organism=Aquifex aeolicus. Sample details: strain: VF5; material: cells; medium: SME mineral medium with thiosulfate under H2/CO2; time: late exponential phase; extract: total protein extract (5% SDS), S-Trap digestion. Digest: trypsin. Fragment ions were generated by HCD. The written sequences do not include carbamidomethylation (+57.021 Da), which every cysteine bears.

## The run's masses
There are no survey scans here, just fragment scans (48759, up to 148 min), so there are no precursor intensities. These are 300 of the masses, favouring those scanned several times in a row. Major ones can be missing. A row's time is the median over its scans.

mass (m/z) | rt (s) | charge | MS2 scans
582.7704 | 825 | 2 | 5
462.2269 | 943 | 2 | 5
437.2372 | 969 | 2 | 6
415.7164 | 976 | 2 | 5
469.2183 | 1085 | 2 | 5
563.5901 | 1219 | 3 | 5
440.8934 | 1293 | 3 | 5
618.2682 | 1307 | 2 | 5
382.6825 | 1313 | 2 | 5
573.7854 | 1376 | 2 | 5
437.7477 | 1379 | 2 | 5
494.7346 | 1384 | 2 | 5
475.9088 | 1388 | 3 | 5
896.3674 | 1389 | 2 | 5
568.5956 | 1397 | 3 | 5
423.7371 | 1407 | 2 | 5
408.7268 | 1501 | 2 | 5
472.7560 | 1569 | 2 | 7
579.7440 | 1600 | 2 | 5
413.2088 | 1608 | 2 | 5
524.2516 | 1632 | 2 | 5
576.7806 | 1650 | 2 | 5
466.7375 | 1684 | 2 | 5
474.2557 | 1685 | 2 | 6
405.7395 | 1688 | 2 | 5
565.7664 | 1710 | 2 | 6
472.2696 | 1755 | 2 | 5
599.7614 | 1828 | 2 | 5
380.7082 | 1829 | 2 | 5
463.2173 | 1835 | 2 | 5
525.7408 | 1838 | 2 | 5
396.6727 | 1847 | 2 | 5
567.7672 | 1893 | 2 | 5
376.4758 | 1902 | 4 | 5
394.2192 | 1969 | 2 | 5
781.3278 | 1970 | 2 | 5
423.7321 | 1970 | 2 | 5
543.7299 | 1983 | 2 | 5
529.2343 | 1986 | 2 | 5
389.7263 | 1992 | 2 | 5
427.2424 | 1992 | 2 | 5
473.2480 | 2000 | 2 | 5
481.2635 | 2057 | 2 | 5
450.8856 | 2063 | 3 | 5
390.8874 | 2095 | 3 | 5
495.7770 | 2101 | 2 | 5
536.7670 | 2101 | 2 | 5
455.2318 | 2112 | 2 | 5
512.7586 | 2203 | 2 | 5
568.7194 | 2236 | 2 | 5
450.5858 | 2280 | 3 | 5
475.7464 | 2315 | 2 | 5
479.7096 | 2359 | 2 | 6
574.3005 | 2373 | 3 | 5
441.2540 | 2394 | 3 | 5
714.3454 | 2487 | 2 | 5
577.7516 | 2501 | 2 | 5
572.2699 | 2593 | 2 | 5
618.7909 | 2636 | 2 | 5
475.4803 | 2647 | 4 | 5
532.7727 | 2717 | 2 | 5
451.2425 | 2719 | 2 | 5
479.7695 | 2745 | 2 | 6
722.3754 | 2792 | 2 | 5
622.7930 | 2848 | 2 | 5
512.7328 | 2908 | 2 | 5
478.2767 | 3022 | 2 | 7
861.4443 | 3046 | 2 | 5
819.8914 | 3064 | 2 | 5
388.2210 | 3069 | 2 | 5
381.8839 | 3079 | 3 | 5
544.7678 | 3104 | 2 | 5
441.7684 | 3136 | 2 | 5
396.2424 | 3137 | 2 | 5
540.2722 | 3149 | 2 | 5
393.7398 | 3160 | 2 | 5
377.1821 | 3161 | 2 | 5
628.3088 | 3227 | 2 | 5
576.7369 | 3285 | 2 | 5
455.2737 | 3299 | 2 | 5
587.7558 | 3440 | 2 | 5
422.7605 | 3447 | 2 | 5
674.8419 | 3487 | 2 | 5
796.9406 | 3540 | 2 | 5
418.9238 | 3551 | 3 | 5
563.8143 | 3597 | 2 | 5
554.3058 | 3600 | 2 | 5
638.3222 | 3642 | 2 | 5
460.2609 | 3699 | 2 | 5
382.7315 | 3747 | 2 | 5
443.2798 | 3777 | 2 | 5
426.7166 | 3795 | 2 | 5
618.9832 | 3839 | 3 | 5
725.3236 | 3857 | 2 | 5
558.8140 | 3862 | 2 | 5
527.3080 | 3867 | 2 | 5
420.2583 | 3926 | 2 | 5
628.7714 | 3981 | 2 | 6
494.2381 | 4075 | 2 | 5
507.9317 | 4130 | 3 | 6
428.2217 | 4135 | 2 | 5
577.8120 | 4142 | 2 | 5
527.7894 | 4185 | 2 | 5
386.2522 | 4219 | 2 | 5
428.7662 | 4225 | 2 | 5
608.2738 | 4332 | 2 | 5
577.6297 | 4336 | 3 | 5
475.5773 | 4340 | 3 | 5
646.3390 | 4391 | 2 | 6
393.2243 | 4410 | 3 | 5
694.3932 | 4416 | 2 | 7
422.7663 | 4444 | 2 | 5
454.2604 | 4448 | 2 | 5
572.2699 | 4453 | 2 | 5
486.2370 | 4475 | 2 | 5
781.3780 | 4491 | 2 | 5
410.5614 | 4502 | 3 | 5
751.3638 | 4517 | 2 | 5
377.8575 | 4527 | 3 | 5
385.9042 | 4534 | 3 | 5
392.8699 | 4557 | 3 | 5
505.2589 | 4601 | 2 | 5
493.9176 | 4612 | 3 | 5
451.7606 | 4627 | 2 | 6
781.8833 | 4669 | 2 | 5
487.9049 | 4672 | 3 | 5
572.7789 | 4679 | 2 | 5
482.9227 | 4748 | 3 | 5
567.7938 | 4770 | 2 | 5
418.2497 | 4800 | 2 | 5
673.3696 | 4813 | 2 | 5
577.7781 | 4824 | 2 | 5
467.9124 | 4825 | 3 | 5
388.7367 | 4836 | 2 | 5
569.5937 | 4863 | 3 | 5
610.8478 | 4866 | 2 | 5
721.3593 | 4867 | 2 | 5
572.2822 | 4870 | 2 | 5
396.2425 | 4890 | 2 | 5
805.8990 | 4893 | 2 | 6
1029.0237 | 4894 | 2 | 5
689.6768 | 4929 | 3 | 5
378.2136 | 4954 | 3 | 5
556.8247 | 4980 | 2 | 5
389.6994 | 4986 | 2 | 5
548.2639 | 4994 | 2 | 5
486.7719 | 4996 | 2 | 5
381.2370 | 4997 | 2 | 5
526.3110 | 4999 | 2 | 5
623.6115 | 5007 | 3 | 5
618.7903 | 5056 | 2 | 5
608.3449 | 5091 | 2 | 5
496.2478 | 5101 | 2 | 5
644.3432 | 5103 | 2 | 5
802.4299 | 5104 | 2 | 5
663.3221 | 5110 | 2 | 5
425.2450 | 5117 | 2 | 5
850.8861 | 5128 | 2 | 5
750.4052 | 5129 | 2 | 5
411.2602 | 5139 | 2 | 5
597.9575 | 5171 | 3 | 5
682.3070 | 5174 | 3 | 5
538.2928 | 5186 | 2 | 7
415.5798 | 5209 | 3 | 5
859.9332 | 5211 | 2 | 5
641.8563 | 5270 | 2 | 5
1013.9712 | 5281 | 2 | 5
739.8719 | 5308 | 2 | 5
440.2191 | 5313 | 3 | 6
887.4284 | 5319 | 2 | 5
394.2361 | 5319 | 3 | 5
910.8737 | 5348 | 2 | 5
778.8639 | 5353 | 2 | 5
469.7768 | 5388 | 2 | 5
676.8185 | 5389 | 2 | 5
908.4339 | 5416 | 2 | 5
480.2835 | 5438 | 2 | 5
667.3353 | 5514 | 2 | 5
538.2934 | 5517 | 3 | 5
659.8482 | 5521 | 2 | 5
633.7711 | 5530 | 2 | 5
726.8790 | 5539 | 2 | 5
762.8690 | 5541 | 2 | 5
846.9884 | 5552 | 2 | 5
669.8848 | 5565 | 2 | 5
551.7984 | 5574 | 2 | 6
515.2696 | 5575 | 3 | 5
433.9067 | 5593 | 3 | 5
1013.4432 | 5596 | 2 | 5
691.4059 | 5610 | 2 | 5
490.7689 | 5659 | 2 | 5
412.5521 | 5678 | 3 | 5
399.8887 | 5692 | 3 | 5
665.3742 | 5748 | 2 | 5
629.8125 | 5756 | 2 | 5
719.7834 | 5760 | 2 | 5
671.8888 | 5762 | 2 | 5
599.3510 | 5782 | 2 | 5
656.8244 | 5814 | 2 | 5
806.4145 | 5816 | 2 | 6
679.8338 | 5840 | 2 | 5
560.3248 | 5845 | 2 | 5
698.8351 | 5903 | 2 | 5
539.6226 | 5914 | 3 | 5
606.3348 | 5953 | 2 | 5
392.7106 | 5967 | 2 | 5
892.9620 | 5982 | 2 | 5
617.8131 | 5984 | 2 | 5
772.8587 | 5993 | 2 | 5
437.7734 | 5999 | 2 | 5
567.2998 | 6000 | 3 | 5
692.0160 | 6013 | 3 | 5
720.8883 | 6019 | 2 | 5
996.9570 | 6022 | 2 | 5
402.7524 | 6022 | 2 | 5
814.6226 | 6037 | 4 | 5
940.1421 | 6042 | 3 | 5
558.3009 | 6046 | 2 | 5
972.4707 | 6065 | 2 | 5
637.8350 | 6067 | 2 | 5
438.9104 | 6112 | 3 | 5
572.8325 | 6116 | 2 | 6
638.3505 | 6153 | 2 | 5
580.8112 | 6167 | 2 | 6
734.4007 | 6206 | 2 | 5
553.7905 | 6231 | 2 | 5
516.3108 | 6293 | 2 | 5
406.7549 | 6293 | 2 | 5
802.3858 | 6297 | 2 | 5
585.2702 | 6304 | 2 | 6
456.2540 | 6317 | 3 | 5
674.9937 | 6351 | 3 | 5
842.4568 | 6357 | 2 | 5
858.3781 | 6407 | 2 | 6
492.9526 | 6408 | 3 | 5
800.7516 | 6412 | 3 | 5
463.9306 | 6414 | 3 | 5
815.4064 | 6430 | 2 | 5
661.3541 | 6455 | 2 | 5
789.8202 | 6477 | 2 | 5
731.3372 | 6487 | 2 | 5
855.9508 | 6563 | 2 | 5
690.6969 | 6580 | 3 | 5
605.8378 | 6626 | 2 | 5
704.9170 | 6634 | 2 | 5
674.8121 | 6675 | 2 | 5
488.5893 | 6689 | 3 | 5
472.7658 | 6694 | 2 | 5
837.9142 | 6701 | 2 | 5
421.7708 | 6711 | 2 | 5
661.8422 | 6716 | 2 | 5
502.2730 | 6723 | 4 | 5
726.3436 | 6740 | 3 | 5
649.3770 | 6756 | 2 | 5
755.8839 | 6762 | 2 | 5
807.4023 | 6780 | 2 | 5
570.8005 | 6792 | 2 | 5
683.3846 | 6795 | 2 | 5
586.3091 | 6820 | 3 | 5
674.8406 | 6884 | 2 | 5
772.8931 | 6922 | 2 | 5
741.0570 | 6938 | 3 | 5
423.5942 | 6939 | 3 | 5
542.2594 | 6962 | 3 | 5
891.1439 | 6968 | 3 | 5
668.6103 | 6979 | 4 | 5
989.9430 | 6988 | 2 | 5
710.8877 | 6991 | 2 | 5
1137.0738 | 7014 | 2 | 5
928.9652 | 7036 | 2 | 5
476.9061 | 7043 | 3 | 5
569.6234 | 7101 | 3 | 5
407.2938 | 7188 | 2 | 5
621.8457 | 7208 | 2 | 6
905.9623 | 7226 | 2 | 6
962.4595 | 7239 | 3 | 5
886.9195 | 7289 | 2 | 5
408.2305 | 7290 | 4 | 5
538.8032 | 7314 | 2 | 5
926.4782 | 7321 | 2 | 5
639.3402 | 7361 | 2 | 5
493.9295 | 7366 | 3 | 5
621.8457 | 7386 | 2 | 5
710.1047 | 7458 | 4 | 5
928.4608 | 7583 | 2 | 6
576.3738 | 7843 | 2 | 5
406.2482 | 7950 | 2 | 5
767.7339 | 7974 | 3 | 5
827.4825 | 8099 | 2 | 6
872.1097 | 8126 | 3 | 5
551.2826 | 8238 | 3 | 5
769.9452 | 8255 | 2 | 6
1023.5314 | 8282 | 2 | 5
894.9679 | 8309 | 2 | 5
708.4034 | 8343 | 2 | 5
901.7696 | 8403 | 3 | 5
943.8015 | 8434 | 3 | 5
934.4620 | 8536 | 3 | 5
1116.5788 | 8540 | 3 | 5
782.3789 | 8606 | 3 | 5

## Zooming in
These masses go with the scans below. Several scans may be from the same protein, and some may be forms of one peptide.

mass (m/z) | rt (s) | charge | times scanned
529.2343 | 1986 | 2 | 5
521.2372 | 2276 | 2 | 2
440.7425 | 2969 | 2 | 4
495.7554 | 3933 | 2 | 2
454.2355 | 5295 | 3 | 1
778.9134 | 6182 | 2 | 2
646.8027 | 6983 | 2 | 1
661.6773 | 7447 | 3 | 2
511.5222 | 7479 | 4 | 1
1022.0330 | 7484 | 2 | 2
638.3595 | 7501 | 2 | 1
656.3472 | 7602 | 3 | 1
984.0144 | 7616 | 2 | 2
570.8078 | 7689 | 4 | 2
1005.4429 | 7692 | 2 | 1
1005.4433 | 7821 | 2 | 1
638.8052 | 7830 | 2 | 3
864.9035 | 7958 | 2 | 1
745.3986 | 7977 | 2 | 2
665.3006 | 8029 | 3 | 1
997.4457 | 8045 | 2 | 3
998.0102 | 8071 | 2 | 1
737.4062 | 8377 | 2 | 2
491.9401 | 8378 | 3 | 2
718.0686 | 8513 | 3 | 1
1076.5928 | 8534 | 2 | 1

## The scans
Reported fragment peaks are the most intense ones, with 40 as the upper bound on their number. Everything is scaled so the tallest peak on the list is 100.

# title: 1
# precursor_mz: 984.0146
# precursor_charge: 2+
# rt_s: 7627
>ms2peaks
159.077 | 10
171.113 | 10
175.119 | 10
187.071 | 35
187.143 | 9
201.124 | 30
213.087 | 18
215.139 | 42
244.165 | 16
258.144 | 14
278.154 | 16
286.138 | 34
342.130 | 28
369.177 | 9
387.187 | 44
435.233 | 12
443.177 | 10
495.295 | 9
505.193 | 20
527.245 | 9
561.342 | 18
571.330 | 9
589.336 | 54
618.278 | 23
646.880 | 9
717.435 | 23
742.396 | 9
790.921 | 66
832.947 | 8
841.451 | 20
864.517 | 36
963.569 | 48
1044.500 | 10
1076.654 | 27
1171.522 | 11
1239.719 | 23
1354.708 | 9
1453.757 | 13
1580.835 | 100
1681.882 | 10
What each peak is:
a(2)	159.077
b(2)	187.071
internal TL-CO	187.143
internal VT	201.124
internal PD	213.087
internal TL	215.139
a(3)	258.144
y(2)	278.154
b(3)	286.138
internal PDE	342.130
b(4)-H2O	369.177
b(4)	387.187
internal TPDE	443.177
internal PDEY	505.193
y(5)-H2O	571.330
y(5)	589.336
internal PDEYI	618.278
y(6)	717.435
y(12)(2+)	742.396
y(13)(2+)	790.921
y(14)(2+)	841.451
y(8)	963.569
y(9)	1076.654
y(10)	1239.719
y(13)	1580.835
y(14)	1681.882
Call: GEVTPDEYIVFKPTLMK, 0.99

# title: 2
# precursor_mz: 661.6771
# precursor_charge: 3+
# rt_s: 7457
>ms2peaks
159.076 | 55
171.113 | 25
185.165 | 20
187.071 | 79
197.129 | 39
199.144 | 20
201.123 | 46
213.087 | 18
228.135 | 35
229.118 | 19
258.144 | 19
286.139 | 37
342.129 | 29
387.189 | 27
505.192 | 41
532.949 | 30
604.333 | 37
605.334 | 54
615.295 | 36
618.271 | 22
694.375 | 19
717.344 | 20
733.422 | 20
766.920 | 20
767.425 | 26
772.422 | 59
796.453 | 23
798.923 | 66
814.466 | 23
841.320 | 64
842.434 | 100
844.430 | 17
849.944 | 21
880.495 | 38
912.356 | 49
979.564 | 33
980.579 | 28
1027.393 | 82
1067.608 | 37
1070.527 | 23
Compared with scan 1, the neutral mass is about 15.99 Da heavier. The peaks in common include scan 1's b(2), b(3) and b(4). Moved by the same mass, divided by the ion's charge: that scan's y(5) to 605.334, y(6) to 733.422, y(8) to 979.564, y(13)(2+) to 798.923.
What each peak is:
a(2)	159.076
b(2)	187.071
a(3)	258.144
b(3)	286.139
internal PDE	342.129
b(4)	387.189
internal PDEY	505.192
y(5)	605.334
internal PDEYIV	717.344
y(6)	733.422
y(13)-CH4SO(2+)	766.920
y(13)-CH4SO(2+) iso1	767.425
y(13)(2+)	798.923
y(7)	880.495
y(8)	979.564
Call: GEVTPDEYIVFKPTLM[Oxidation]K, 0.90

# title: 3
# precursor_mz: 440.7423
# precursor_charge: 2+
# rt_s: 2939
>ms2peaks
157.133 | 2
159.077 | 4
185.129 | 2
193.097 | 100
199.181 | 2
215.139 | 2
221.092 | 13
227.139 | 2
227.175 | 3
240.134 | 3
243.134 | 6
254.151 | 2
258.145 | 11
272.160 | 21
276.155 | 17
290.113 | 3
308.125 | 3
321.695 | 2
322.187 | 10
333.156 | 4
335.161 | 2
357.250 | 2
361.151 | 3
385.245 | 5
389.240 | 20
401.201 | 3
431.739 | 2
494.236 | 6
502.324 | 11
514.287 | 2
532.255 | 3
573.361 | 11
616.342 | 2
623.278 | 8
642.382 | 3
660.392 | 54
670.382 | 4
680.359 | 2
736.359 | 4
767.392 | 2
What each peak is:
internal AI-CO	157.133
internal SA	159.077
internal AI	185.129
a(2)	193.097
internal II-CO	199.181
internal IE-CO	215.139
b(2)	221.092
internal II	227.175
internal IE	243.134
internal SAI-H2O	254.151
y(2)-H2O	258.145
internal SAI	272.160
y(2)	276.155
b(3)-H2O	290.113
b(3)	308.125
y(6)-H2O(2+)	321.695
y(6)-NH3(2+)	322.187
b(4)-H2O	361.151
internal SAII	385.245
y(3)	389.240
precursor-H2O(2+)	431.739
y(4)	502.324
y(5)	573.361
y(6)-H2O	642.382
y(6)	660.392
Call: GYSAIIEK, 0.99

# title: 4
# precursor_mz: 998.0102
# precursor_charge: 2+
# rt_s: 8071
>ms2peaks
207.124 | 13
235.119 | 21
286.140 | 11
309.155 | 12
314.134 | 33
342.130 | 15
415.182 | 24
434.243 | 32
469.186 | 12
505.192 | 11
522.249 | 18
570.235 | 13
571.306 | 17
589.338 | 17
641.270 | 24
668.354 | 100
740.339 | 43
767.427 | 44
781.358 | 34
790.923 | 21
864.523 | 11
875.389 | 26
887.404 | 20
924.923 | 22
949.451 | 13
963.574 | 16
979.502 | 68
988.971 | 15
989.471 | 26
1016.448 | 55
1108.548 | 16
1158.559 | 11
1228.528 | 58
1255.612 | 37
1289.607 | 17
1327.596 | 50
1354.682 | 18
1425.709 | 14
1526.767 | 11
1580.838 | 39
What each peak is:
a(3)	286.140
b(3)	314.134
b(4)	415.182
y(5)	589.338
y(13)(2+)	790.923
y(8)	963.574
y(13)	1580.838
Call: [Formyl]-GEVTPDEYIVFKPTLMK, 0.30

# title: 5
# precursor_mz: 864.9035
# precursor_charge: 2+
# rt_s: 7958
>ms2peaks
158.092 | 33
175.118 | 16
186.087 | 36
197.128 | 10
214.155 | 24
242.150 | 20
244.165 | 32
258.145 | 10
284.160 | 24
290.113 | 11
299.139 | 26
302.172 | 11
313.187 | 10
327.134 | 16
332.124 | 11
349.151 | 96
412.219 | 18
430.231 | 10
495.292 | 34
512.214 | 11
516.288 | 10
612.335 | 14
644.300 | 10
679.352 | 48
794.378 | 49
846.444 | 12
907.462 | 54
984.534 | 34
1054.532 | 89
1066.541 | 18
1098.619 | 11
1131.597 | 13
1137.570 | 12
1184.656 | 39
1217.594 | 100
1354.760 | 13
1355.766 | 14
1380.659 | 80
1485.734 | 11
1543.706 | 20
What each peak is:
a(2)	158.092
y(1)	175.118
b(2)	186.087
internal YY-CO	299.139
internal YY	327.134
b(3)-NH3	332.124
b(3)	349.151
b(4)	512.214
y(4)	516.288
y(5)	679.352
y(6)	794.378
y(7)	907.462
y(8)	1054.532
y(9)	1217.594
y(10)	1380.659
Call: NAYYYFLDYNNLR, 0.99

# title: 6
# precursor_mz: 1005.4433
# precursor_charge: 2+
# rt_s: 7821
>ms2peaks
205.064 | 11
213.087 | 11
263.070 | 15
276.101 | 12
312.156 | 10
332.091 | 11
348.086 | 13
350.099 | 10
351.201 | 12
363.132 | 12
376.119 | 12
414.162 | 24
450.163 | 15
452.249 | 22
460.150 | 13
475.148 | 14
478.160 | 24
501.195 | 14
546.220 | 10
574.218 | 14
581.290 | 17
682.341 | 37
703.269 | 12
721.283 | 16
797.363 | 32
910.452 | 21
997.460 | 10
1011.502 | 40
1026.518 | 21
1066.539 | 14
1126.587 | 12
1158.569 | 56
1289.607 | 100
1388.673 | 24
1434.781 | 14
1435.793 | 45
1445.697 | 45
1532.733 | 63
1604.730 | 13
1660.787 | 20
What each peak is:
internal M[Oxidation]G	205.064
internal DM[Oxidation]	263.070
internal M[Oxidation]GA	276.101
b(3)-H2O	332.091
b(3)	350.099
y(3)	351.201
internal M[Oxidation]GAS	363.132
b(5)-CH4SO	414.162
a(5)	450.163
y(4)	452.249
b(5)-H2O	460.150
b(5)	478.160
b(6)-CH4SO	501.195
y(5)	581.290
y(6)	682.341
b(8)-H2O	703.269
b(8)	721.283
y(7)	797.363
y(8)	910.452
y(9)	1011.502
y(10)	1158.569
y(11)	1289.607
y(12)	1388.673
y(13)	1445.697
y(14)	1532.733
y(16)	1660.787
Call: SDM[Oxidation]GASGVMFTLDTETGFK, 0.99

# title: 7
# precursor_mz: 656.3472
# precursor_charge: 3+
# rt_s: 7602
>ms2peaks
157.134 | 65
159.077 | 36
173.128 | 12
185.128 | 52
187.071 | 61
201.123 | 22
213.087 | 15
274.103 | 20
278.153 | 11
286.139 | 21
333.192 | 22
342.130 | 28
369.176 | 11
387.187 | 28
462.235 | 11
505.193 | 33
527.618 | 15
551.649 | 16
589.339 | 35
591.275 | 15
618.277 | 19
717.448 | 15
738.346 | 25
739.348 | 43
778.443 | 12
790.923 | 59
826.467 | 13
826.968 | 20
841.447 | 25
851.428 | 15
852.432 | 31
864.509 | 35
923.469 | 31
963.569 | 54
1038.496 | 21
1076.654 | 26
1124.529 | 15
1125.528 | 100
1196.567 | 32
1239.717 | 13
Same neutral mass as scan 1, at another charge and at about the same time. The peaks in common include scan 1's b(4), y(2), y(5), y(8), y(9), y(10), y(13)(2+) and y(14)(2+).
What each peak is:
a(2)	159.077
b(2)	187.071
y(2)	278.153
b(3)	286.139
internal PDE	342.130
b(4)-H2O	369.176
b(4)	387.187
internal PDEY	505.193
y(5)	589.339
internal PDEYI	618.277
y(13)(2+)	790.923
y(14)(2+)	841.447
y(7)	864.509
y(8)	963.569
y(9)	1076.654
y(10)	1239.717
Call: GEVTPDEYIVFKPTLMK, 0.99
Apparently also in the isolation window: LASDALFEEWK, charge 2, m/z 654.83; its peaks: b(2) 185.128, y(2) 333.192, y(3) 462.235, y(4) 591.275, y(5) 738.346, y(6) 851.428, y(9) 1124.529

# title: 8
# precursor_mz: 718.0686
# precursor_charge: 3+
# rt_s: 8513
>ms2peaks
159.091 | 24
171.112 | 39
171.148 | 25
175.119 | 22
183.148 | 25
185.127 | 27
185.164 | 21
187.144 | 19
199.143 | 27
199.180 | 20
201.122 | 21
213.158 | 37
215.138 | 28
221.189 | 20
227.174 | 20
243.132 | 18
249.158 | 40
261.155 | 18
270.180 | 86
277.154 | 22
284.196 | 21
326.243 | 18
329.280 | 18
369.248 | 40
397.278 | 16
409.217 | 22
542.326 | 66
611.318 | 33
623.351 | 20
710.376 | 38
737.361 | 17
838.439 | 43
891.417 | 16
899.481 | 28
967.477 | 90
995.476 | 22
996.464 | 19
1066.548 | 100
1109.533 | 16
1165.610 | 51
What each peak is:
imm. W	159.091
b(2)	185.127
y(3)	261.155
b(3)	284.196
b(4)	397.278
y(6)	542.326
y(9)	899.481
Call: ALVLWLDEVTIEDIPIAGGK, 0.90
Apparently also in the isolation window: GIVVVEQSTIAYR, charge 2, m/z 717.90; its peaks: b(2) 171.112, y(1) 175.119, b(3) 270.180, b(4) 369.248, y(3) 409.217, y(5) 623.351, y(6) 710.376, y(7) 838.439, y(8) 967.477, y(9) 1066.548, y(10) 1165.610

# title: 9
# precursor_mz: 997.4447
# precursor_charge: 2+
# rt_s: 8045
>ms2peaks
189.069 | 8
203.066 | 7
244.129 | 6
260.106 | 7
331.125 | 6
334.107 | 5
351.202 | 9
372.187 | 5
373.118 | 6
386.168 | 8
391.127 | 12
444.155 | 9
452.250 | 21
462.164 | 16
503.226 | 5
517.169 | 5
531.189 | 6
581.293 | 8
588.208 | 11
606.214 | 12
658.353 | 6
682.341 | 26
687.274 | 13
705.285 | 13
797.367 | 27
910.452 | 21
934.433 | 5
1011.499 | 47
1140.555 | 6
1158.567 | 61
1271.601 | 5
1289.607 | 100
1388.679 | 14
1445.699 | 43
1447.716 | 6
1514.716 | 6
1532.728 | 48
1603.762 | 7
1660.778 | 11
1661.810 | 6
Relative to scan 6, this peptide measures about 16.00 Da lighter. The peaks in common include scan 6's y(8), y(9), y(10), y(11), y(12), y(13), y(14) and y(16). Moved by the same mass: that scan's b(3) to 334.107, b(5) to 462.164, b(8) to 705.285.
What each peak is:
internal MG	189.069
b(2)	203.066
internal SGV	244.129
internal MGA	260.106
b(3)	334.107
y(3)	351.202
b(4)-H2O	373.118
b(4)	391.127
b(5)-H2O	444.155
y(4)	452.250
b(5)	462.164
b(6)-H2O	531.189
y(5)	581.293
b(7)-H2O	588.208
b(7)	606.214
y(6)	682.341
b(8)-H2O	687.274
b(8)	705.285
y(7)	797.367
y(8)	910.452
y(9)	1011.499
y(10)-H2O	1140.555
y(10)	1158.567
y(11)-H2O	1271.601
y(11)	1289.607
y(12)	1388.679
y(13)	1445.699
y(14)-H2O	1514.716
y(14)	1532.728
y(15)	1603.762
y(16)	1660.778
Call: SDMGASGVMFTLDTETGFK, 0.99

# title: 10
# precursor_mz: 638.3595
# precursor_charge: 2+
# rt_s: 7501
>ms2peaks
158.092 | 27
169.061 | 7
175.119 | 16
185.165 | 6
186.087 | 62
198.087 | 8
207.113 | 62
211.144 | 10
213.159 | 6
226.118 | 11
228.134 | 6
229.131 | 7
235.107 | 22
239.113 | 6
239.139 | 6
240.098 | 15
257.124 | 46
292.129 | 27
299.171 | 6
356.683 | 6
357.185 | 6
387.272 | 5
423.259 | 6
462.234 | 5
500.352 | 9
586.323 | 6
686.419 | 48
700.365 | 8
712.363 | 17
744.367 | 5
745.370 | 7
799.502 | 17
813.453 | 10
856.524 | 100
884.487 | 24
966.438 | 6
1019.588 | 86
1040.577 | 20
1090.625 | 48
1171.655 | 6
What each peak is:
a(2)	158.092
b(2)-NH3	169.061
y(1)	175.119
internal LV-CO	185.165
b(2)	186.087
internal AY-CO	207.113
internal LV	213.159
internal GLG	228.134
a(3)	229.131
internal AY	235.107
b(3)-H2O	239.113
b(3)-NH3	240.098
b(3)	257.124
internal AYG	292.129
y(3)	387.272
y(4)	500.352
y(6)	686.419
y(7)	799.502
y(8)	856.524
y(9)	1019.588
y(10)	1090.625
Call: NAAYGLGELLVR, 0.99

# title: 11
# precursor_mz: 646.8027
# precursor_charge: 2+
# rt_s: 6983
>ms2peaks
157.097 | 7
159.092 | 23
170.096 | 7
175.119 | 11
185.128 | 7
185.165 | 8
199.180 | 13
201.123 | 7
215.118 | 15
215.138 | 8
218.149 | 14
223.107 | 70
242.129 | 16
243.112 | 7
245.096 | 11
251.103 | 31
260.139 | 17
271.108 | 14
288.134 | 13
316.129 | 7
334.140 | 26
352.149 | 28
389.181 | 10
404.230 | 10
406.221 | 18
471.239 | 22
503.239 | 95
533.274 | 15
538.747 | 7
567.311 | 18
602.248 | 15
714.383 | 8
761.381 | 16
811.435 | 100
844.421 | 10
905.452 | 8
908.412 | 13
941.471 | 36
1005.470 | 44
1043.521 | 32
What each peak is:
imm. W	159.092
y(2)-NH3	201.123
y(2)	218.149
a(2)	260.139
b(2)	288.134
y(3)	404.230
y(8)-CH4SO(2+)	471.239
y(8)(2+)	503.239
y(4)	533.274
internal PM[Oxidation]DIE	602.248
y(6)	761.381
y(7)-CH4SO	844.421
y(7)	908.412
y(8)-CH4SO	941.471
y(8)	1005.470
Call: WTPM[Oxidation]DIEWAK, 0.99
Apparently also in the isolation window: SYTMPFYSGIK, charge 2, m/z 647.31; its peaks: b(2) 251.103, b(3) 352.149, y(5) 567.311, y(6) 714.383, y(7) 811.435, y(9) 1043.521

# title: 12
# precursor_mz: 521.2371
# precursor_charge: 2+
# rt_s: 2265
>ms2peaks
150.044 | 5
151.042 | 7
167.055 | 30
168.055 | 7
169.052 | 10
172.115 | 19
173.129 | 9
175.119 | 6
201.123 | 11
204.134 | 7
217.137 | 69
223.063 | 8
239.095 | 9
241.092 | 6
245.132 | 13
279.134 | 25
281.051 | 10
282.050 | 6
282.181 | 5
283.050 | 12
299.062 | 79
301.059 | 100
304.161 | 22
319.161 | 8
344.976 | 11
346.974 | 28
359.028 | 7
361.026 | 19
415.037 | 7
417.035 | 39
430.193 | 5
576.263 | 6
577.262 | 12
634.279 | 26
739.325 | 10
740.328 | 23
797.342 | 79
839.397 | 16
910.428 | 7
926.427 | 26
What each peak is:
y(1)	175.119
a(2)	217.137
b(2)	245.132
y(2)	304.161
y(5)	577.262
y(6)	634.279
y(7)	797.342
y(8)	910.428
Call: MIYGTGDER, 0.99

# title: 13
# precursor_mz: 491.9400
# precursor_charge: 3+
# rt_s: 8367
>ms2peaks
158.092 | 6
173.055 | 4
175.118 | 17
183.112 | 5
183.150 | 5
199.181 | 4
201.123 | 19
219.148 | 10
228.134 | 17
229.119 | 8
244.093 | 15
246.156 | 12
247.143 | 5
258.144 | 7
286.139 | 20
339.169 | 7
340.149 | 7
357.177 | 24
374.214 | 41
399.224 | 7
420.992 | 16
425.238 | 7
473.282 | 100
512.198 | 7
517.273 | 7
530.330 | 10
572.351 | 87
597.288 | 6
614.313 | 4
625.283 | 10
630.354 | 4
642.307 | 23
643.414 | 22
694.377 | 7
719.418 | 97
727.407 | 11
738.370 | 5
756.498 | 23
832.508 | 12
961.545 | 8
What each peak is:
y(1)-NH3	158.092
b(2)	173.055
y(1)	175.118
internal FV-CO	219.148
internal LN	228.134
internal NE	244.093
y(2)	246.156
internal FV	247.143
a(3)	258.144
b(3)	286.139
internal LNE	357.177
y(3)	374.214
b(4)	399.224
y(4)	473.282
y(5)	572.351
a(6)	614.313
b(6)-NH3	625.283
b(6)	642.307
y(6)	719.418
b(7)-NH3	738.370
y(7)	832.508
y(8)	961.545
Call: DGILNELFVVQAR, 0.99

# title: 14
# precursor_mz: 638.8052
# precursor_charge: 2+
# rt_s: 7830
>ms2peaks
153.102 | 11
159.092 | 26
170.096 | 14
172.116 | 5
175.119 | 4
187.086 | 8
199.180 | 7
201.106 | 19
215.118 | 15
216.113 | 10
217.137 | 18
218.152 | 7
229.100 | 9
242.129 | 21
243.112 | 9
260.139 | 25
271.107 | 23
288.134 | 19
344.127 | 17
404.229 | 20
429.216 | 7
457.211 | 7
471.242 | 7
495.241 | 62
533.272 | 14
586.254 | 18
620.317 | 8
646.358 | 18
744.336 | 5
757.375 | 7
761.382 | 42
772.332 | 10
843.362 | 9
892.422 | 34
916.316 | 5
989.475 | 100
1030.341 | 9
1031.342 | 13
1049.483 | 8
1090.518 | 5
Relative to scan 11, this peptide measures about 15.99 Da lighter. Recurring here: that scan's b(2), y(2), y(3), y(4) and y(6). Shifted by that mass, divided by the ion's charge: that scan's y(7) to 892.422, y(8) to 989.475, y(8)(2+) to 495.241.
What each peak is:
imm. W	159.092
internal PM-CO	201.106
y(2)	218.152
internal PM	229.100
a(2)	260.139
b(2)	288.134
internal PMD	344.127
y(3)	404.229
internal IEW	429.216
internal PMDI	457.211
y(8)(2+)	495.241
y(4)	533.272
internal PMDIE	586.254
y(5)	646.358
b(6)	744.336
y(6)	761.382
internal PMDIEW	772.332
y(7)	892.422
y(8)	989.475
y(9)	1090.518
Call: WTPMDIEWAK, 0.99

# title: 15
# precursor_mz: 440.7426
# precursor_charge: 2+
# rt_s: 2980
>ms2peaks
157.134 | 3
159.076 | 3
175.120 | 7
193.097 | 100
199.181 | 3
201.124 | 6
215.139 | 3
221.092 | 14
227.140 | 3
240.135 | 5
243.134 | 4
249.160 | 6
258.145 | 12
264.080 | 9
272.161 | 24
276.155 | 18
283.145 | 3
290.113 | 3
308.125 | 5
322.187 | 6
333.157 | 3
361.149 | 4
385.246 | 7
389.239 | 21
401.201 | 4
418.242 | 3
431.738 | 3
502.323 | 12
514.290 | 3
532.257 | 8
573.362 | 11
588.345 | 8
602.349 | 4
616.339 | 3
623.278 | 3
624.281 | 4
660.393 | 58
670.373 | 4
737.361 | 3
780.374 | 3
The same precursor as scan 3. The peaks in common include that scan's b(2), b(3), y(2), y(3), y(4), y(5) and y(6).
What each peak is:
internal SA	159.076
a(2)	193.097
internal IE-CO	215.139
b(2)	221.092
internal IE	243.134
y(2)-H2O	258.145
internal SAI	272.161
y(2)	276.155
b(3)-H2O	290.113
b(3)	308.125
y(6)-NH3(2+)	322.187
b(4)-H2O	361.149
internal SAII	385.246
y(3)	389.239
precursor-H2O(2+)	431.738
y(4)	502.323
y(5)	573.362
y(6)	660.393
Call: GYSAIIEK, 0.99

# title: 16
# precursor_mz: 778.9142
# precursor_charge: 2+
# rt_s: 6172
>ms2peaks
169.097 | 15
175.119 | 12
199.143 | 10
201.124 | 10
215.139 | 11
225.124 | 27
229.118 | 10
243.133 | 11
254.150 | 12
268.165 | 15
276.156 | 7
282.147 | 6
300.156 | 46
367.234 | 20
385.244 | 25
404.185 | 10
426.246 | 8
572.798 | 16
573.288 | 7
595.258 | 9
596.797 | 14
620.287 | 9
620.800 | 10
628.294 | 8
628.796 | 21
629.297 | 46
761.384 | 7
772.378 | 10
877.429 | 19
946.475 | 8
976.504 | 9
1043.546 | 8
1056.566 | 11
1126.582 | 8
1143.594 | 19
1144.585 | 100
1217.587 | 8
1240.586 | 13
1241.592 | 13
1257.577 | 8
What each peak is:
internal PA	169.097
internal VV	199.143
a(2)	215.139
b(2)-H2O	225.124
b(2)	243.133
internal GIP	268.165
y(2)	276.156
b(3)-H2O	282.147
b(3)	300.156
internal PAVV	367.234
y(12)(2+)	572.798
y(6)	620.287
y(9)	877.429
y(10)	976.504
y(12)-H2O	1126.582
y(12)	1144.585
Call: ELGIPAVVGTGN[Deamidated]ATEK, 0.80

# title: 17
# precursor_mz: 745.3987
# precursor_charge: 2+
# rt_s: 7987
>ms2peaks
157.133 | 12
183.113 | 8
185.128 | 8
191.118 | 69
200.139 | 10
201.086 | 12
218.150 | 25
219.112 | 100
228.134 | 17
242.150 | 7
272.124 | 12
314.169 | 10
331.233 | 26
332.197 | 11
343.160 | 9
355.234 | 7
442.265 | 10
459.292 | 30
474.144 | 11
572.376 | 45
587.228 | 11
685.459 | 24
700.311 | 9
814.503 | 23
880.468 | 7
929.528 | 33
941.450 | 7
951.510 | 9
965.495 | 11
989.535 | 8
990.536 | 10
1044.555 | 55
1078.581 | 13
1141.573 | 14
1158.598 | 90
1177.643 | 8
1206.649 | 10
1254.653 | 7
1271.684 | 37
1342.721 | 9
What each peak is:
internal AL-CO	157.133
internal AL	185.128
a(2)	191.118
y(2)-H2O	200.139
y(2)	218.150
b(2)	219.112
internal LN	228.134
internal LQ	242.150
y(3)	331.233
b(3)	332.197
internal LND	343.160
internal ILQ	355.234
y(4)-NH3	442.265
y(4)	459.292
internal NDDE	474.144
y(5)	572.376
y(6)	685.459
y(7)	814.503
y(8)	929.528
y(9)	1044.555
y(10)	1158.598
y(11)	1271.684
y(12)	1342.721
Call: FALNDDEILQLAK, 0.99
Apparently also in the isolation window: EAIVINVVYDIDK, charge 2, m/z 745.91; its peaks: b(2) 201.086, b(3) 314.169, y(8) 965.495, y(9) 1078.581, y(10) 1177.643

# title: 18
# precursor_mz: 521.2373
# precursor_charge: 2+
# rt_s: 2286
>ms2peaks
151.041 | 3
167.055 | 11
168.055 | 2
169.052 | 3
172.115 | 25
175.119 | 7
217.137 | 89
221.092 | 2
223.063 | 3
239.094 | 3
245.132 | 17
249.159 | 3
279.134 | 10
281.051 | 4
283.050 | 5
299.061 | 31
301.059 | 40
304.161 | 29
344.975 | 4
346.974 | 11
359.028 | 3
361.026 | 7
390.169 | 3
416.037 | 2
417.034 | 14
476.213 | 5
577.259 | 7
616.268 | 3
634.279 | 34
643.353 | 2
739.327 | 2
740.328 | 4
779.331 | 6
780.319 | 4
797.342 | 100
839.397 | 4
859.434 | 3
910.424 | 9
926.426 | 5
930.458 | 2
Same precursor as scan 12 and at about the same time. The peaks in common include that scan's b(2), y(1), y(2), y(5), y(6), y(7) and y(8).
What each peak is:
y(1)	175.119
a(2)	217.137
internal YG	221.092
b(2)	245.132
y(2)	304.161
y(7)-H2O(2+)	390.169
y(4)	476.213
y(5)	577.259
y(6)-H2O	616.268
y(6)	634.279
y(7)-H2O	779.331
y(7)-NH3	780.319
y(7)	797.342
y(8)	910.424
Call: MIYGTGDER, 0.99

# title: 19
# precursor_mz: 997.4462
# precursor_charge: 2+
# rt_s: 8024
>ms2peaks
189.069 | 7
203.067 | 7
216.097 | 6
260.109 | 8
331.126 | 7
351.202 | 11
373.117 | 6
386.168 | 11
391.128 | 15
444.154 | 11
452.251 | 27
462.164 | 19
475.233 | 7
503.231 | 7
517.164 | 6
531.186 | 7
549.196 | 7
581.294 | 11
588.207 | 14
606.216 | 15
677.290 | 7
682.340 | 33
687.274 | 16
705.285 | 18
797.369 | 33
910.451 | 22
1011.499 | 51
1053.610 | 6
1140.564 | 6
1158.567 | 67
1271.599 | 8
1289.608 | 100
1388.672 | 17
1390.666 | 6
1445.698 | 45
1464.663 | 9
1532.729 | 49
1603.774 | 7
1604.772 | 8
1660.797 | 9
Same precursor as scan 9 and at about the same time. Shared peaks include that scan's y(9), y(10), y(11), y(12), y(13), y(14), y(15) and y(16).
What each peak is:
internal MG	189.069
b(2)	203.067
internal GAS	216.097
y(3)	351.202
b(4)-H2O	373.117
b(4)	391.128
b(5)-H2O	444.154
y(4)	452.251
b(5)	462.164
b(6)-H2O	531.186
b(6)	549.196
y(5)	581.294
b(7)-H2O	588.207
b(7)	606.216
a(8)	677.290
y(6)	682.340
b(8)-H2O	687.274
b(8)	705.285
y(7)	797.369
y(8)	910.451
y(9)	1011.499
y(10)-H2O	1140.564
y(10)	1158.567
y(11)-H2O	1271.599
y(11)	1289.608
y(12)	1388.672
y(13)	1445.698
y(14)	1532.729
y(15)	1603.774
y(15) iso1	1604.772
y(16)	1660.797
Call: SDMGASGVMFTLDTETGFK, 0.99

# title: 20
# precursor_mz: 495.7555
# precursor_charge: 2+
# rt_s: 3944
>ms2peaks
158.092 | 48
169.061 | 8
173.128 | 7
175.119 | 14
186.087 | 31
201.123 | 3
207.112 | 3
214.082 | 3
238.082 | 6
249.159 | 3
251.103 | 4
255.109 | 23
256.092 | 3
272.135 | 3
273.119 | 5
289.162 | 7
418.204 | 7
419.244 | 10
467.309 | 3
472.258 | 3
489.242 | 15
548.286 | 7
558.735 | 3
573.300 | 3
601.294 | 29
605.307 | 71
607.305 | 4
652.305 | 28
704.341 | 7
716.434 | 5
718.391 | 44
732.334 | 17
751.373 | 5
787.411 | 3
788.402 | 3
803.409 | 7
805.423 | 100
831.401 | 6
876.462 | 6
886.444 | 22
What each peak is:
a(2)	158.092
b(2)-NH3	169.061
internal SL-CO	173.128
y(1)	175.119
b(2)	186.087
internal SL	201.123
b(3)-H2O	255.109
b(3)-NH3	256.092
b(3)	273.119
y(3)	419.244
y(4)	548.286
y(5)	605.307
y(6)	718.391
y(7)-H2O	787.411
y(7)-NH3	788.402
y(7)	805.423
y(8)	876.462
Call: NASLGEMIR, 0.99

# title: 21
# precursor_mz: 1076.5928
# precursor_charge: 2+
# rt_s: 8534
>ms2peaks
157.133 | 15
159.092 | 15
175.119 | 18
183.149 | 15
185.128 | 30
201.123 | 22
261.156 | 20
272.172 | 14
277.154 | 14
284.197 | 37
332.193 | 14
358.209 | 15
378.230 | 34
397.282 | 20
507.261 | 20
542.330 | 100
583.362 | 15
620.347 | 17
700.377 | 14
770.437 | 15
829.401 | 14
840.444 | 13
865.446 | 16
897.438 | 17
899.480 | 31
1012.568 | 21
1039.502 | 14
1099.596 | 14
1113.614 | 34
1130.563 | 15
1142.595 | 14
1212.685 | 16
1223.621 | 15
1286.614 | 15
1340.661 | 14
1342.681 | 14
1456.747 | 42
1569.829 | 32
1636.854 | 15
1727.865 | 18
The same neutral mass as scan 8, in a different charge state and at about the same time. The peaks in common include that scan's b(2), b(3), b(4), y(3), y(6) and y(9).
What each peak is:
a(2)	157.133
imm. W	159.092
b(2)	185.128
internal VT	201.123
y(3)	261.156
b(3)	284.197
y(4)	332.193
b(4)	397.282
y(6)	542.330
b(5)	583.362
y(8)	770.437
y(9)	899.480
y(10)	1012.568
y(11)	1113.614
y(12)	1212.685
y(14)	1456.747
y(15)	1569.829
Call: ALVLWLDEVTIEDIPIAGGK, 0.90

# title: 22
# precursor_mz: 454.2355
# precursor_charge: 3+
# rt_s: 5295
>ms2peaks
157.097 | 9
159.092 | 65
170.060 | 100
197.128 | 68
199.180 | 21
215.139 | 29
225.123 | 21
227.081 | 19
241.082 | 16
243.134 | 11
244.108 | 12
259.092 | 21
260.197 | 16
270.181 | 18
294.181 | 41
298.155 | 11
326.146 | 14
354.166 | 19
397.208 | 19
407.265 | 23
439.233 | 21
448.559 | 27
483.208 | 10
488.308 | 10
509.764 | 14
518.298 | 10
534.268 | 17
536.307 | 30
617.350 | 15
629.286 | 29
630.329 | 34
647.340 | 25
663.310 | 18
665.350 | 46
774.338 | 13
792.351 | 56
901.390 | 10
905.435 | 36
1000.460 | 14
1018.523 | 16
What each peak is:
imm. W	159.092
b(2)	244.108
internal GVL	270.181
y(3)	397.208
precursor-NH3(3+)	448.559
y(8)(2+)	509.764
y(4)	534.268
y(5)	663.310
y(6)-H2O	774.338
y(6)	792.351
y(7)	905.435
y(8)	1018.523
Call: WGVLIEEHYSK, 0.99
Apparently also in the isolation window: VDREELEEVLK, charge 3, m/z 453.58; its peaks: y(2) 260.197, y(4) 488.308, y(5) 617.350, b(5) 629.286, b(8) 1000.460

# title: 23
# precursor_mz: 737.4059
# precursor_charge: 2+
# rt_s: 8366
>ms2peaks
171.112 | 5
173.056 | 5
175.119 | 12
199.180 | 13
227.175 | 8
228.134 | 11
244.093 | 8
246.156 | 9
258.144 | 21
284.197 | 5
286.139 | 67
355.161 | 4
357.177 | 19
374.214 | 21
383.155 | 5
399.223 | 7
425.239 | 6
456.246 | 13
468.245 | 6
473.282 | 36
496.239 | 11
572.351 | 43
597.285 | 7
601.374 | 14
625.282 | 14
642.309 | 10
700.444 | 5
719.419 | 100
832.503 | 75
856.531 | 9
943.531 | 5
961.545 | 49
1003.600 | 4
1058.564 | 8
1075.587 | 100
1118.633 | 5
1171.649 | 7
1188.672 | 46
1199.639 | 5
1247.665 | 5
The same neutral mass as scan 13, in a different charge state and at about the same time. Shared peaks include scan 13's y(1), y(2), y(3), y(4), y(5), y(6), y(7) and y(8).
What each peak is:
internal GI	171.112
b(2)	173.056
y(1)	175.119
internal IL-CO	199.180
internal IL	227.175
internal LN	228.134
internal NE	244.093
y(2)	246.156
a(3)	258.144
internal GIL	284.197
b(3)	286.139
internal LNE	357.177
y(3)	374.214
b(4)	399.223
y(4)	473.282
b(5)-NH3	496.239
y(5)	572.351
b(6)-NH3	625.282
b(6)	642.309
y(6)	719.419
y(7)	832.503
y(8)-H2O	943.531
y(8)	961.545
y(9)-NH3	1058.564
y(9)	1075.587
y(10)-NH3	1171.649
y(10)	1188.672
Call: DGILNELFVVQAR, 0.99

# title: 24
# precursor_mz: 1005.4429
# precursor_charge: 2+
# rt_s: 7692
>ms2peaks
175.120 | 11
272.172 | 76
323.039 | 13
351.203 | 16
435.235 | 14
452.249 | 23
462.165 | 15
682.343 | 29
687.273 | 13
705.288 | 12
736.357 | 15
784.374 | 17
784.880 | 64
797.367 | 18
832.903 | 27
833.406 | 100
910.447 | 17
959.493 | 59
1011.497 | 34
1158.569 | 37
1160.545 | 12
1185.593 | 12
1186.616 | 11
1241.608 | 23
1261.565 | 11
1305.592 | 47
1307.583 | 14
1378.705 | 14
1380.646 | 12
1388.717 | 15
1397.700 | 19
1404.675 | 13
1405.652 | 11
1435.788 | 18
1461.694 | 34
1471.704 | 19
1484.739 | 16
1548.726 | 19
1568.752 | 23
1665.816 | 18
Same precursor as scan 6, but 2 min earlier. A modification may sit on another residue here, which would move the fragments between the two sites. Shared peaks include scan 6's y(3), y(4), y(6), y(7), y(8), y(9) and y(10).
What each peak is:
y(3)	351.203
y(4)	452.249
b(5)	462.165
y(6)	682.343
b(8)-H2O	687.273
b(8)	705.288
y(7)	797.367
y(8)	910.447
y(9)	1011.497
y(10)	1158.569
y(11)-CH4SO	1241.608
y(11)	1305.592
y(13)-CH4SO	1397.700
y(12)	1404.675
y(13)	1461.694
y(14)	1548.726
Call: SDMGASGVM[Oxidation]FTLDTETGFK, 0.99

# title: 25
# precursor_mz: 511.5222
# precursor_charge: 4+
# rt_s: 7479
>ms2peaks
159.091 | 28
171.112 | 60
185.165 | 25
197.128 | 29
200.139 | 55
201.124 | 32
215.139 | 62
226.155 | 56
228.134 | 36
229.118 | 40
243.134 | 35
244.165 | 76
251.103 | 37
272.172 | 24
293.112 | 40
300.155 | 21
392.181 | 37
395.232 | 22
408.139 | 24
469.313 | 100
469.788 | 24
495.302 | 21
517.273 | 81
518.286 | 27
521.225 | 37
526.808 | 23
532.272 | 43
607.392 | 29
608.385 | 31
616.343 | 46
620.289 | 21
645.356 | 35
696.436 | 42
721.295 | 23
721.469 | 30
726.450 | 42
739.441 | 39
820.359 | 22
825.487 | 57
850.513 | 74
What each peak is:
a(2)	201.124
y(2)-H2O	226.155
b(2)	229.118
y(2)	244.165
b(3)	392.181
internal DYE	408.139
y(4)	469.313
y(8)(2+)	469.788
b(4)	521.225
y(9)(2+)	526.808
b(5)	620.289
y(6)	696.436
y(7)	825.487
Call: IDYEVEEINLENIPKPK, 0.99

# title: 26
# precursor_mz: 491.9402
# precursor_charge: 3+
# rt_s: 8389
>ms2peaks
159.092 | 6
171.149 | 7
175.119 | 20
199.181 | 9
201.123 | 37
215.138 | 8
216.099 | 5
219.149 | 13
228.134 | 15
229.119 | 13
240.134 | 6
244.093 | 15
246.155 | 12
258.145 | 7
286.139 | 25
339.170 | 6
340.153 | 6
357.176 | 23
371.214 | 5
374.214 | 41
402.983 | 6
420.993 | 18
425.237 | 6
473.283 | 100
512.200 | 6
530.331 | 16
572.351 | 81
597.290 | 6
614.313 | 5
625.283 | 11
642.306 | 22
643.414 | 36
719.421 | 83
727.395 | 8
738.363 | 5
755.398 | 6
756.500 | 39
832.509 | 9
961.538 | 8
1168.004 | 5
The same precursor as scan 13 and at about the same time. The peaks in common include scan 13's y(1), y(2), y(3), y(4), y(5), y(6), y(7) and y(8).
What each peak is:
y(1)	175.119
internal NE-CO	216.099
internal LN	228.134
internal NE	244.093
y(2)	246.155
a(3)	258.145
b(3)	286.139
internal LNE	357.176
y(3)	374.214
y(4)	473.283
y(5)	572.351
a(6)	614.313
b(6)-NH3	625.283
b(6)	642.306
y(6)	719.421
a(7)	727.395
b(7)-NH3	738.363
b(7)	755.398
y(7)	832.509
y(8)	961.538
Call: DGILNELFVVQAR, 0.99

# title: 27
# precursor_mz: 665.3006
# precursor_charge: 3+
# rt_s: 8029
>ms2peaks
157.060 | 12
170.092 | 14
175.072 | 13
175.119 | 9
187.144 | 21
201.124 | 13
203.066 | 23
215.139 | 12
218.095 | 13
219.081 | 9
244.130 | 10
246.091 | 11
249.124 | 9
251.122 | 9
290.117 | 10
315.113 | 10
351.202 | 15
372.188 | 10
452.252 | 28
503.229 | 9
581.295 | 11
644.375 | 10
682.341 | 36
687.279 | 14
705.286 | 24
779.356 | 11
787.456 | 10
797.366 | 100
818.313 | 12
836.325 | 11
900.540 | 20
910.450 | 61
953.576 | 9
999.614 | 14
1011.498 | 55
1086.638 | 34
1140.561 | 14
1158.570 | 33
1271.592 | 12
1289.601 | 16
The same neutral mass as scan 19, in a different charge state and at about the same time. Shared peaks include scan 19's y(4), y(5), y(6), y(7), y(8), y(9), y(10) and y(11).
What each peak is:
a(2)	175.072
internal TL-CO	187.144
b(2)	203.066
internal TL	215.139
internal SGV	244.130
internal FT	249.124
y(3)	351.202
y(4)	452.252
y(5)	581.295
y(6)	682.341
b(8)-H2O	687.279
b(8)	705.286
y(7)-H2O	779.356
y(7)	797.366
b(9)-H2O	818.313
b(9)	836.325
y(8)	910.450
y(9)	1011.498
y(10)-H2O	1140.561
y(10)	1158.570
y(11)-H2O	1271.592
y(11)	1289.601
Call: SDMGASGVMFTLDTETGFK, 0.99

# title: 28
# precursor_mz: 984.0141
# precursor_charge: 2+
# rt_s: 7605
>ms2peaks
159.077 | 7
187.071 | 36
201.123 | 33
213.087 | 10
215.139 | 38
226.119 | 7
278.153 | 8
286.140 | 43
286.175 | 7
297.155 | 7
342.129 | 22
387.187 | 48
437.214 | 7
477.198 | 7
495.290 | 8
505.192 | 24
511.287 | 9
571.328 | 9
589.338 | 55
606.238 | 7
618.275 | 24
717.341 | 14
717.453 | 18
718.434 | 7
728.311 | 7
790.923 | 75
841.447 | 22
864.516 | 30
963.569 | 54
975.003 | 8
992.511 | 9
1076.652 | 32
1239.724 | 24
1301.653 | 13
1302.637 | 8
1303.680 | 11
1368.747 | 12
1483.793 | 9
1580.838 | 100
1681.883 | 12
Same precursor as scan 1 and at about the same time. Recurring here: scan 1's y(5), y(8), y(9), y(10), y(13), y(13)(2+), y(14) and y(14)(2+).
What each peak is:
a(2)	159.077
b(2)	187.071
internal VT	201.123
internal PD	213.087
internal TL	215.139
y(2)	278.153
b(3)	286.140
internal PDE	342.129
b(4)	387.187
internal PDEY	505.192
y(5)-H2O	571.328
y(5)	589.338
internal PDEYI	618.275
internal PDEYIV	717.341
b(7)	728.311
y(13)(2+)	790.923
y(14)(2+)	841.447
y(8)	963.569
precursor-H2O(2+)	975.003
y(9)	1076.652
y(10)	1239.724
y(11)	1368.747
y(12)	1483.793
y(13)	1580.838
y(14)	1681.883
Call: GEVTPDEYIVFKPTLMK, 0.99

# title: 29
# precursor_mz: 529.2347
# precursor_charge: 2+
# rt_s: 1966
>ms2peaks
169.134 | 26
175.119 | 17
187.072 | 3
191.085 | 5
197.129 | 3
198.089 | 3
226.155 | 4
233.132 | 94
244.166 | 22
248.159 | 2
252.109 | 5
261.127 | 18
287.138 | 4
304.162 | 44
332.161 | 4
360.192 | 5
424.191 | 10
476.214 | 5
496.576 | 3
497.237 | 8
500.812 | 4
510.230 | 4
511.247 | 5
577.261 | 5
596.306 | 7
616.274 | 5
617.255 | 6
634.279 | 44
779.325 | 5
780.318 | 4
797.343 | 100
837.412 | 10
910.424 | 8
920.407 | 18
Compared with scan 18, the neutral mass is about 15.99 Da heavier. The peaks in common include scan 18's y(1), y(2), y(4), y(5), y(6), y(7) and y(8). Moved by the same mass: that scan's b(2) to 261.127.
What each peak is:
y(1)	175.119
b(2)-CH4SO	197.129
a(2)	233.132
b(2)	261.127
y(2)-NH3	287.138
y(2)	304.162
b(3)-CH4SO	360.192
b(3)	424.191
y(4)	476.214
precursor-CH4SO(2+)	497.237
y(5)	577.261
y(6)-H2O	616.274
y(6)-NH3	617.255
y(6)	634.279
y(7)-H2O	779.325
y(7)-NH3	780.318
y(7)	797.343
y(8)	910.424
Call: M[Oxidation]IYGTGDER, 0.99

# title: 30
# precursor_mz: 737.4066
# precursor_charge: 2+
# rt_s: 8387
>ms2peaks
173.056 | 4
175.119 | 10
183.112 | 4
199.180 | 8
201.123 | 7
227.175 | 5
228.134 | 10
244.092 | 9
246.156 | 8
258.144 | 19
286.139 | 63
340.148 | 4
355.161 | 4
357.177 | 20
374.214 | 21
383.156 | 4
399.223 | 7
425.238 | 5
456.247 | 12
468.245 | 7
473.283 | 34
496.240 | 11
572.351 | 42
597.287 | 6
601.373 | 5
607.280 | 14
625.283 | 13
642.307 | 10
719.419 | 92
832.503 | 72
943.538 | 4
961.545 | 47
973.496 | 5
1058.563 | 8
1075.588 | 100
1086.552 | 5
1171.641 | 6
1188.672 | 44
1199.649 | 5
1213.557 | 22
The same neutral mass as scan 26, in a different charge state and at about the same time. Shared peaks include scan 26's y(1), y(2), y(3), y(4), y(5), y(6), y(7) and y(8).
What each peak is:
b(2)	173.056
y(1)	175.119
internal IL-CO	199.180
internal IL	227.175
internal LN	228.134
internal NE	244.092
y(2)	246.156
a(3)	258.144
b(3)	286.139
internal LNE	357.177
y(3)	374.214
b(4)	399.223
y(4)	473.283
b(5)-NH3	496.240
y(5)	572.351
b(6)-NH3	625.283
b(6)	642.307
y(6)	719.419
y(7)	832.503
y(8)-H2O	943.538
y(8)	961.545
y(9)-NH3	1058.563
y(9)	1075.588
y(10)-NH3	1171.641
y(10)	1188.672
Call: DGILNELFVVQAR, 0.99

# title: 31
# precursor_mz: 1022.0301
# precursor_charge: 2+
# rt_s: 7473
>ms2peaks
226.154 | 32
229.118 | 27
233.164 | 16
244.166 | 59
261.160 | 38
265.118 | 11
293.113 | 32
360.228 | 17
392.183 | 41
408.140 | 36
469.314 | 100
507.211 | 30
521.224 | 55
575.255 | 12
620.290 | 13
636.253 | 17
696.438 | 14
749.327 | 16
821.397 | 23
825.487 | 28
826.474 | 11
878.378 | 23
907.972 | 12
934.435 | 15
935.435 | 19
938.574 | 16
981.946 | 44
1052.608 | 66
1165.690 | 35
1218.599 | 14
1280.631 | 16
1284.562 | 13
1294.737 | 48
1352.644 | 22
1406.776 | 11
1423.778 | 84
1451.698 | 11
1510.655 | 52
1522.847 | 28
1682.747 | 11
Same neutral mass as scan 25, in a different charge state and at about the same time. Shared peaks include that scan's b(2), b(3), b(4), b(5), y(2), y(4), y(6) and y(7).
What each peak is:
y(2)-H2O	226.154
b(2)	229.118
y(2)	244.166
internal YE-CO	265.118
internal YE	293.113
b(3)	392.183
internal DYE	408.140
y(4)	469.314
internal DYEV	507.211
b(4)	521.224
b(5)	620.290
y(6)	696.438
b(6)	749.327
y(7)	825.487
b(7)	878.378
y(15)(2+)	907.972
y(8)	938.574
y(9)	1052.608
y(10)	1165.690
b(10)	1218.599
y(11)	1294.737
y(12)	1423.778
y(13)	1522.847
Call: IDYEVEEINLENIPKPK, 0.90

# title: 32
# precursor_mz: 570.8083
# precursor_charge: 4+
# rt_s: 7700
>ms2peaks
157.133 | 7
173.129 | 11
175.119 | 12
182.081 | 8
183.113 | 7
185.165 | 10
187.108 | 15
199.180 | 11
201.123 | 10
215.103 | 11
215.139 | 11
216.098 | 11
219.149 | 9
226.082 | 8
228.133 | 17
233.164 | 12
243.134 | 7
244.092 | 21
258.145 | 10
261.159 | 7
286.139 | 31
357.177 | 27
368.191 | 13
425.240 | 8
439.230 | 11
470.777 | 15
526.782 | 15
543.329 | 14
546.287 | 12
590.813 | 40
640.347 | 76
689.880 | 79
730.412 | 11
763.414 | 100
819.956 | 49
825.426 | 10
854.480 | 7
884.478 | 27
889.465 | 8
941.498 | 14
What each peak is:
internal TV-CO	173.129
y(1)	175.119
internal TV-H2O	183.113
internal TV	201.123
internal EL-CO	215.139
internal NE-CO	216.098
internal NE-H2O	226.082
internal LN	228.133
internal LF-CO	233.164
internal EL	243.134
internal NE	244.092
a(3)	258.145
internal LF	261.159
b(3)	286.139
internal LNE	357.177
y(9)(2+)	526.782
y(10)(2+)	590.813
y(11)(2+)	640.347
y(12)(2+)	689.880
y(13)(2+)	763.414
y(14)(2+)	819.956
y(7)	825.426
y(15)(2+)	884.478
b(17)(2+)	941.498
Call: DGILNELFVVQARPETVHSR, 0.99

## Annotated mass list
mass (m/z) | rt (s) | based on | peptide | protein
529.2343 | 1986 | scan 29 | M[Oxidation]IYGTGDER | ppsA
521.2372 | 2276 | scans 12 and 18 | MIYGTGDER | ppsA
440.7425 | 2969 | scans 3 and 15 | GYSAIIEK | ppsA
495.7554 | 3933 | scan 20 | NASLGEMIR | ppsA
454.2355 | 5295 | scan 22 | WGVLIEEHYSK | ppsA
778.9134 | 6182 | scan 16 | ELGIPAVVGTGN[Deamidated]ATEK (uncertain) | ppsA, if the peptide is right
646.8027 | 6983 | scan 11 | WTPM[Oxidation]DIEWAK | ppsA
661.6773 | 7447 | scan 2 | GEVTPDEYIVFKPTLM[Oxidation]K | ppsA
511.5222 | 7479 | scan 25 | IDYEVEEINLENIPKPK | ppsA
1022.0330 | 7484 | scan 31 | IDYEVEEINLENIPKPK | ppsA
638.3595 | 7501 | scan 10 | NAAYGLGELLVR | ppsA
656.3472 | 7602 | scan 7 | GEVTPDEYIVFKPTLMK | ppsA
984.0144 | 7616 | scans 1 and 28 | GEVTPDEYIVFKPTLMK | ppsA
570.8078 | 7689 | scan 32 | DGILNELFVVQARPETVHSR | ppsA
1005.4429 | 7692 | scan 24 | SDMGASGVM[Oxidation]FTLDTETGFK | ppsA
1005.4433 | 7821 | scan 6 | SDM[Oxidation]GASGVMFTLDTETGFK | ppsA
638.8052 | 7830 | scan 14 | WTPMDIEWAK | ppsA
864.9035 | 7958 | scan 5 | NAYYYFLDYNNLR | ppsA
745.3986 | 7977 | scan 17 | FALNDDEILQLAK | ppsA
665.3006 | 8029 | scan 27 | SDMGASGVMFTLDTETGFK | ppsA
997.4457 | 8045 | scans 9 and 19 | SDMGASGVMFTLDTETGFK | ppsA
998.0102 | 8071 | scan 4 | [Formyl]-GEVTPDEYIVFKPTLMK (only a guess) | ppsA, if the peptide is right
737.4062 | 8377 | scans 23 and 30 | DGILNELFVVQAR | ppsA
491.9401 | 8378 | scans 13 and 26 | DGILNELFVVQAR | ppsA
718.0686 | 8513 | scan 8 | ALVLWLDEVTIEDIPIAGGK | ppsA
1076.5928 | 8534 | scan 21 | ALVLWLDEVTIEDIPIAGGK | ppsA

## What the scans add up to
- Scans 1, 2, 3, 5, 6, 7, 8, 9, 10, 11, 12, 13, 14, 15, 17, 18, 19, 20, 21, 22, 23, 24, 25, 26, 27, 28, 29, 30, 31 and 32: 14 peptides of Phosphoenolpyruvate synthase (ppsA, O67899). These scans cover residues 8-36, 54-66, 200-218, 224-260, 269-277, 291-314, 319-348 and 479-495 of its 856 residues. Scans 4 and 16 may belong here too.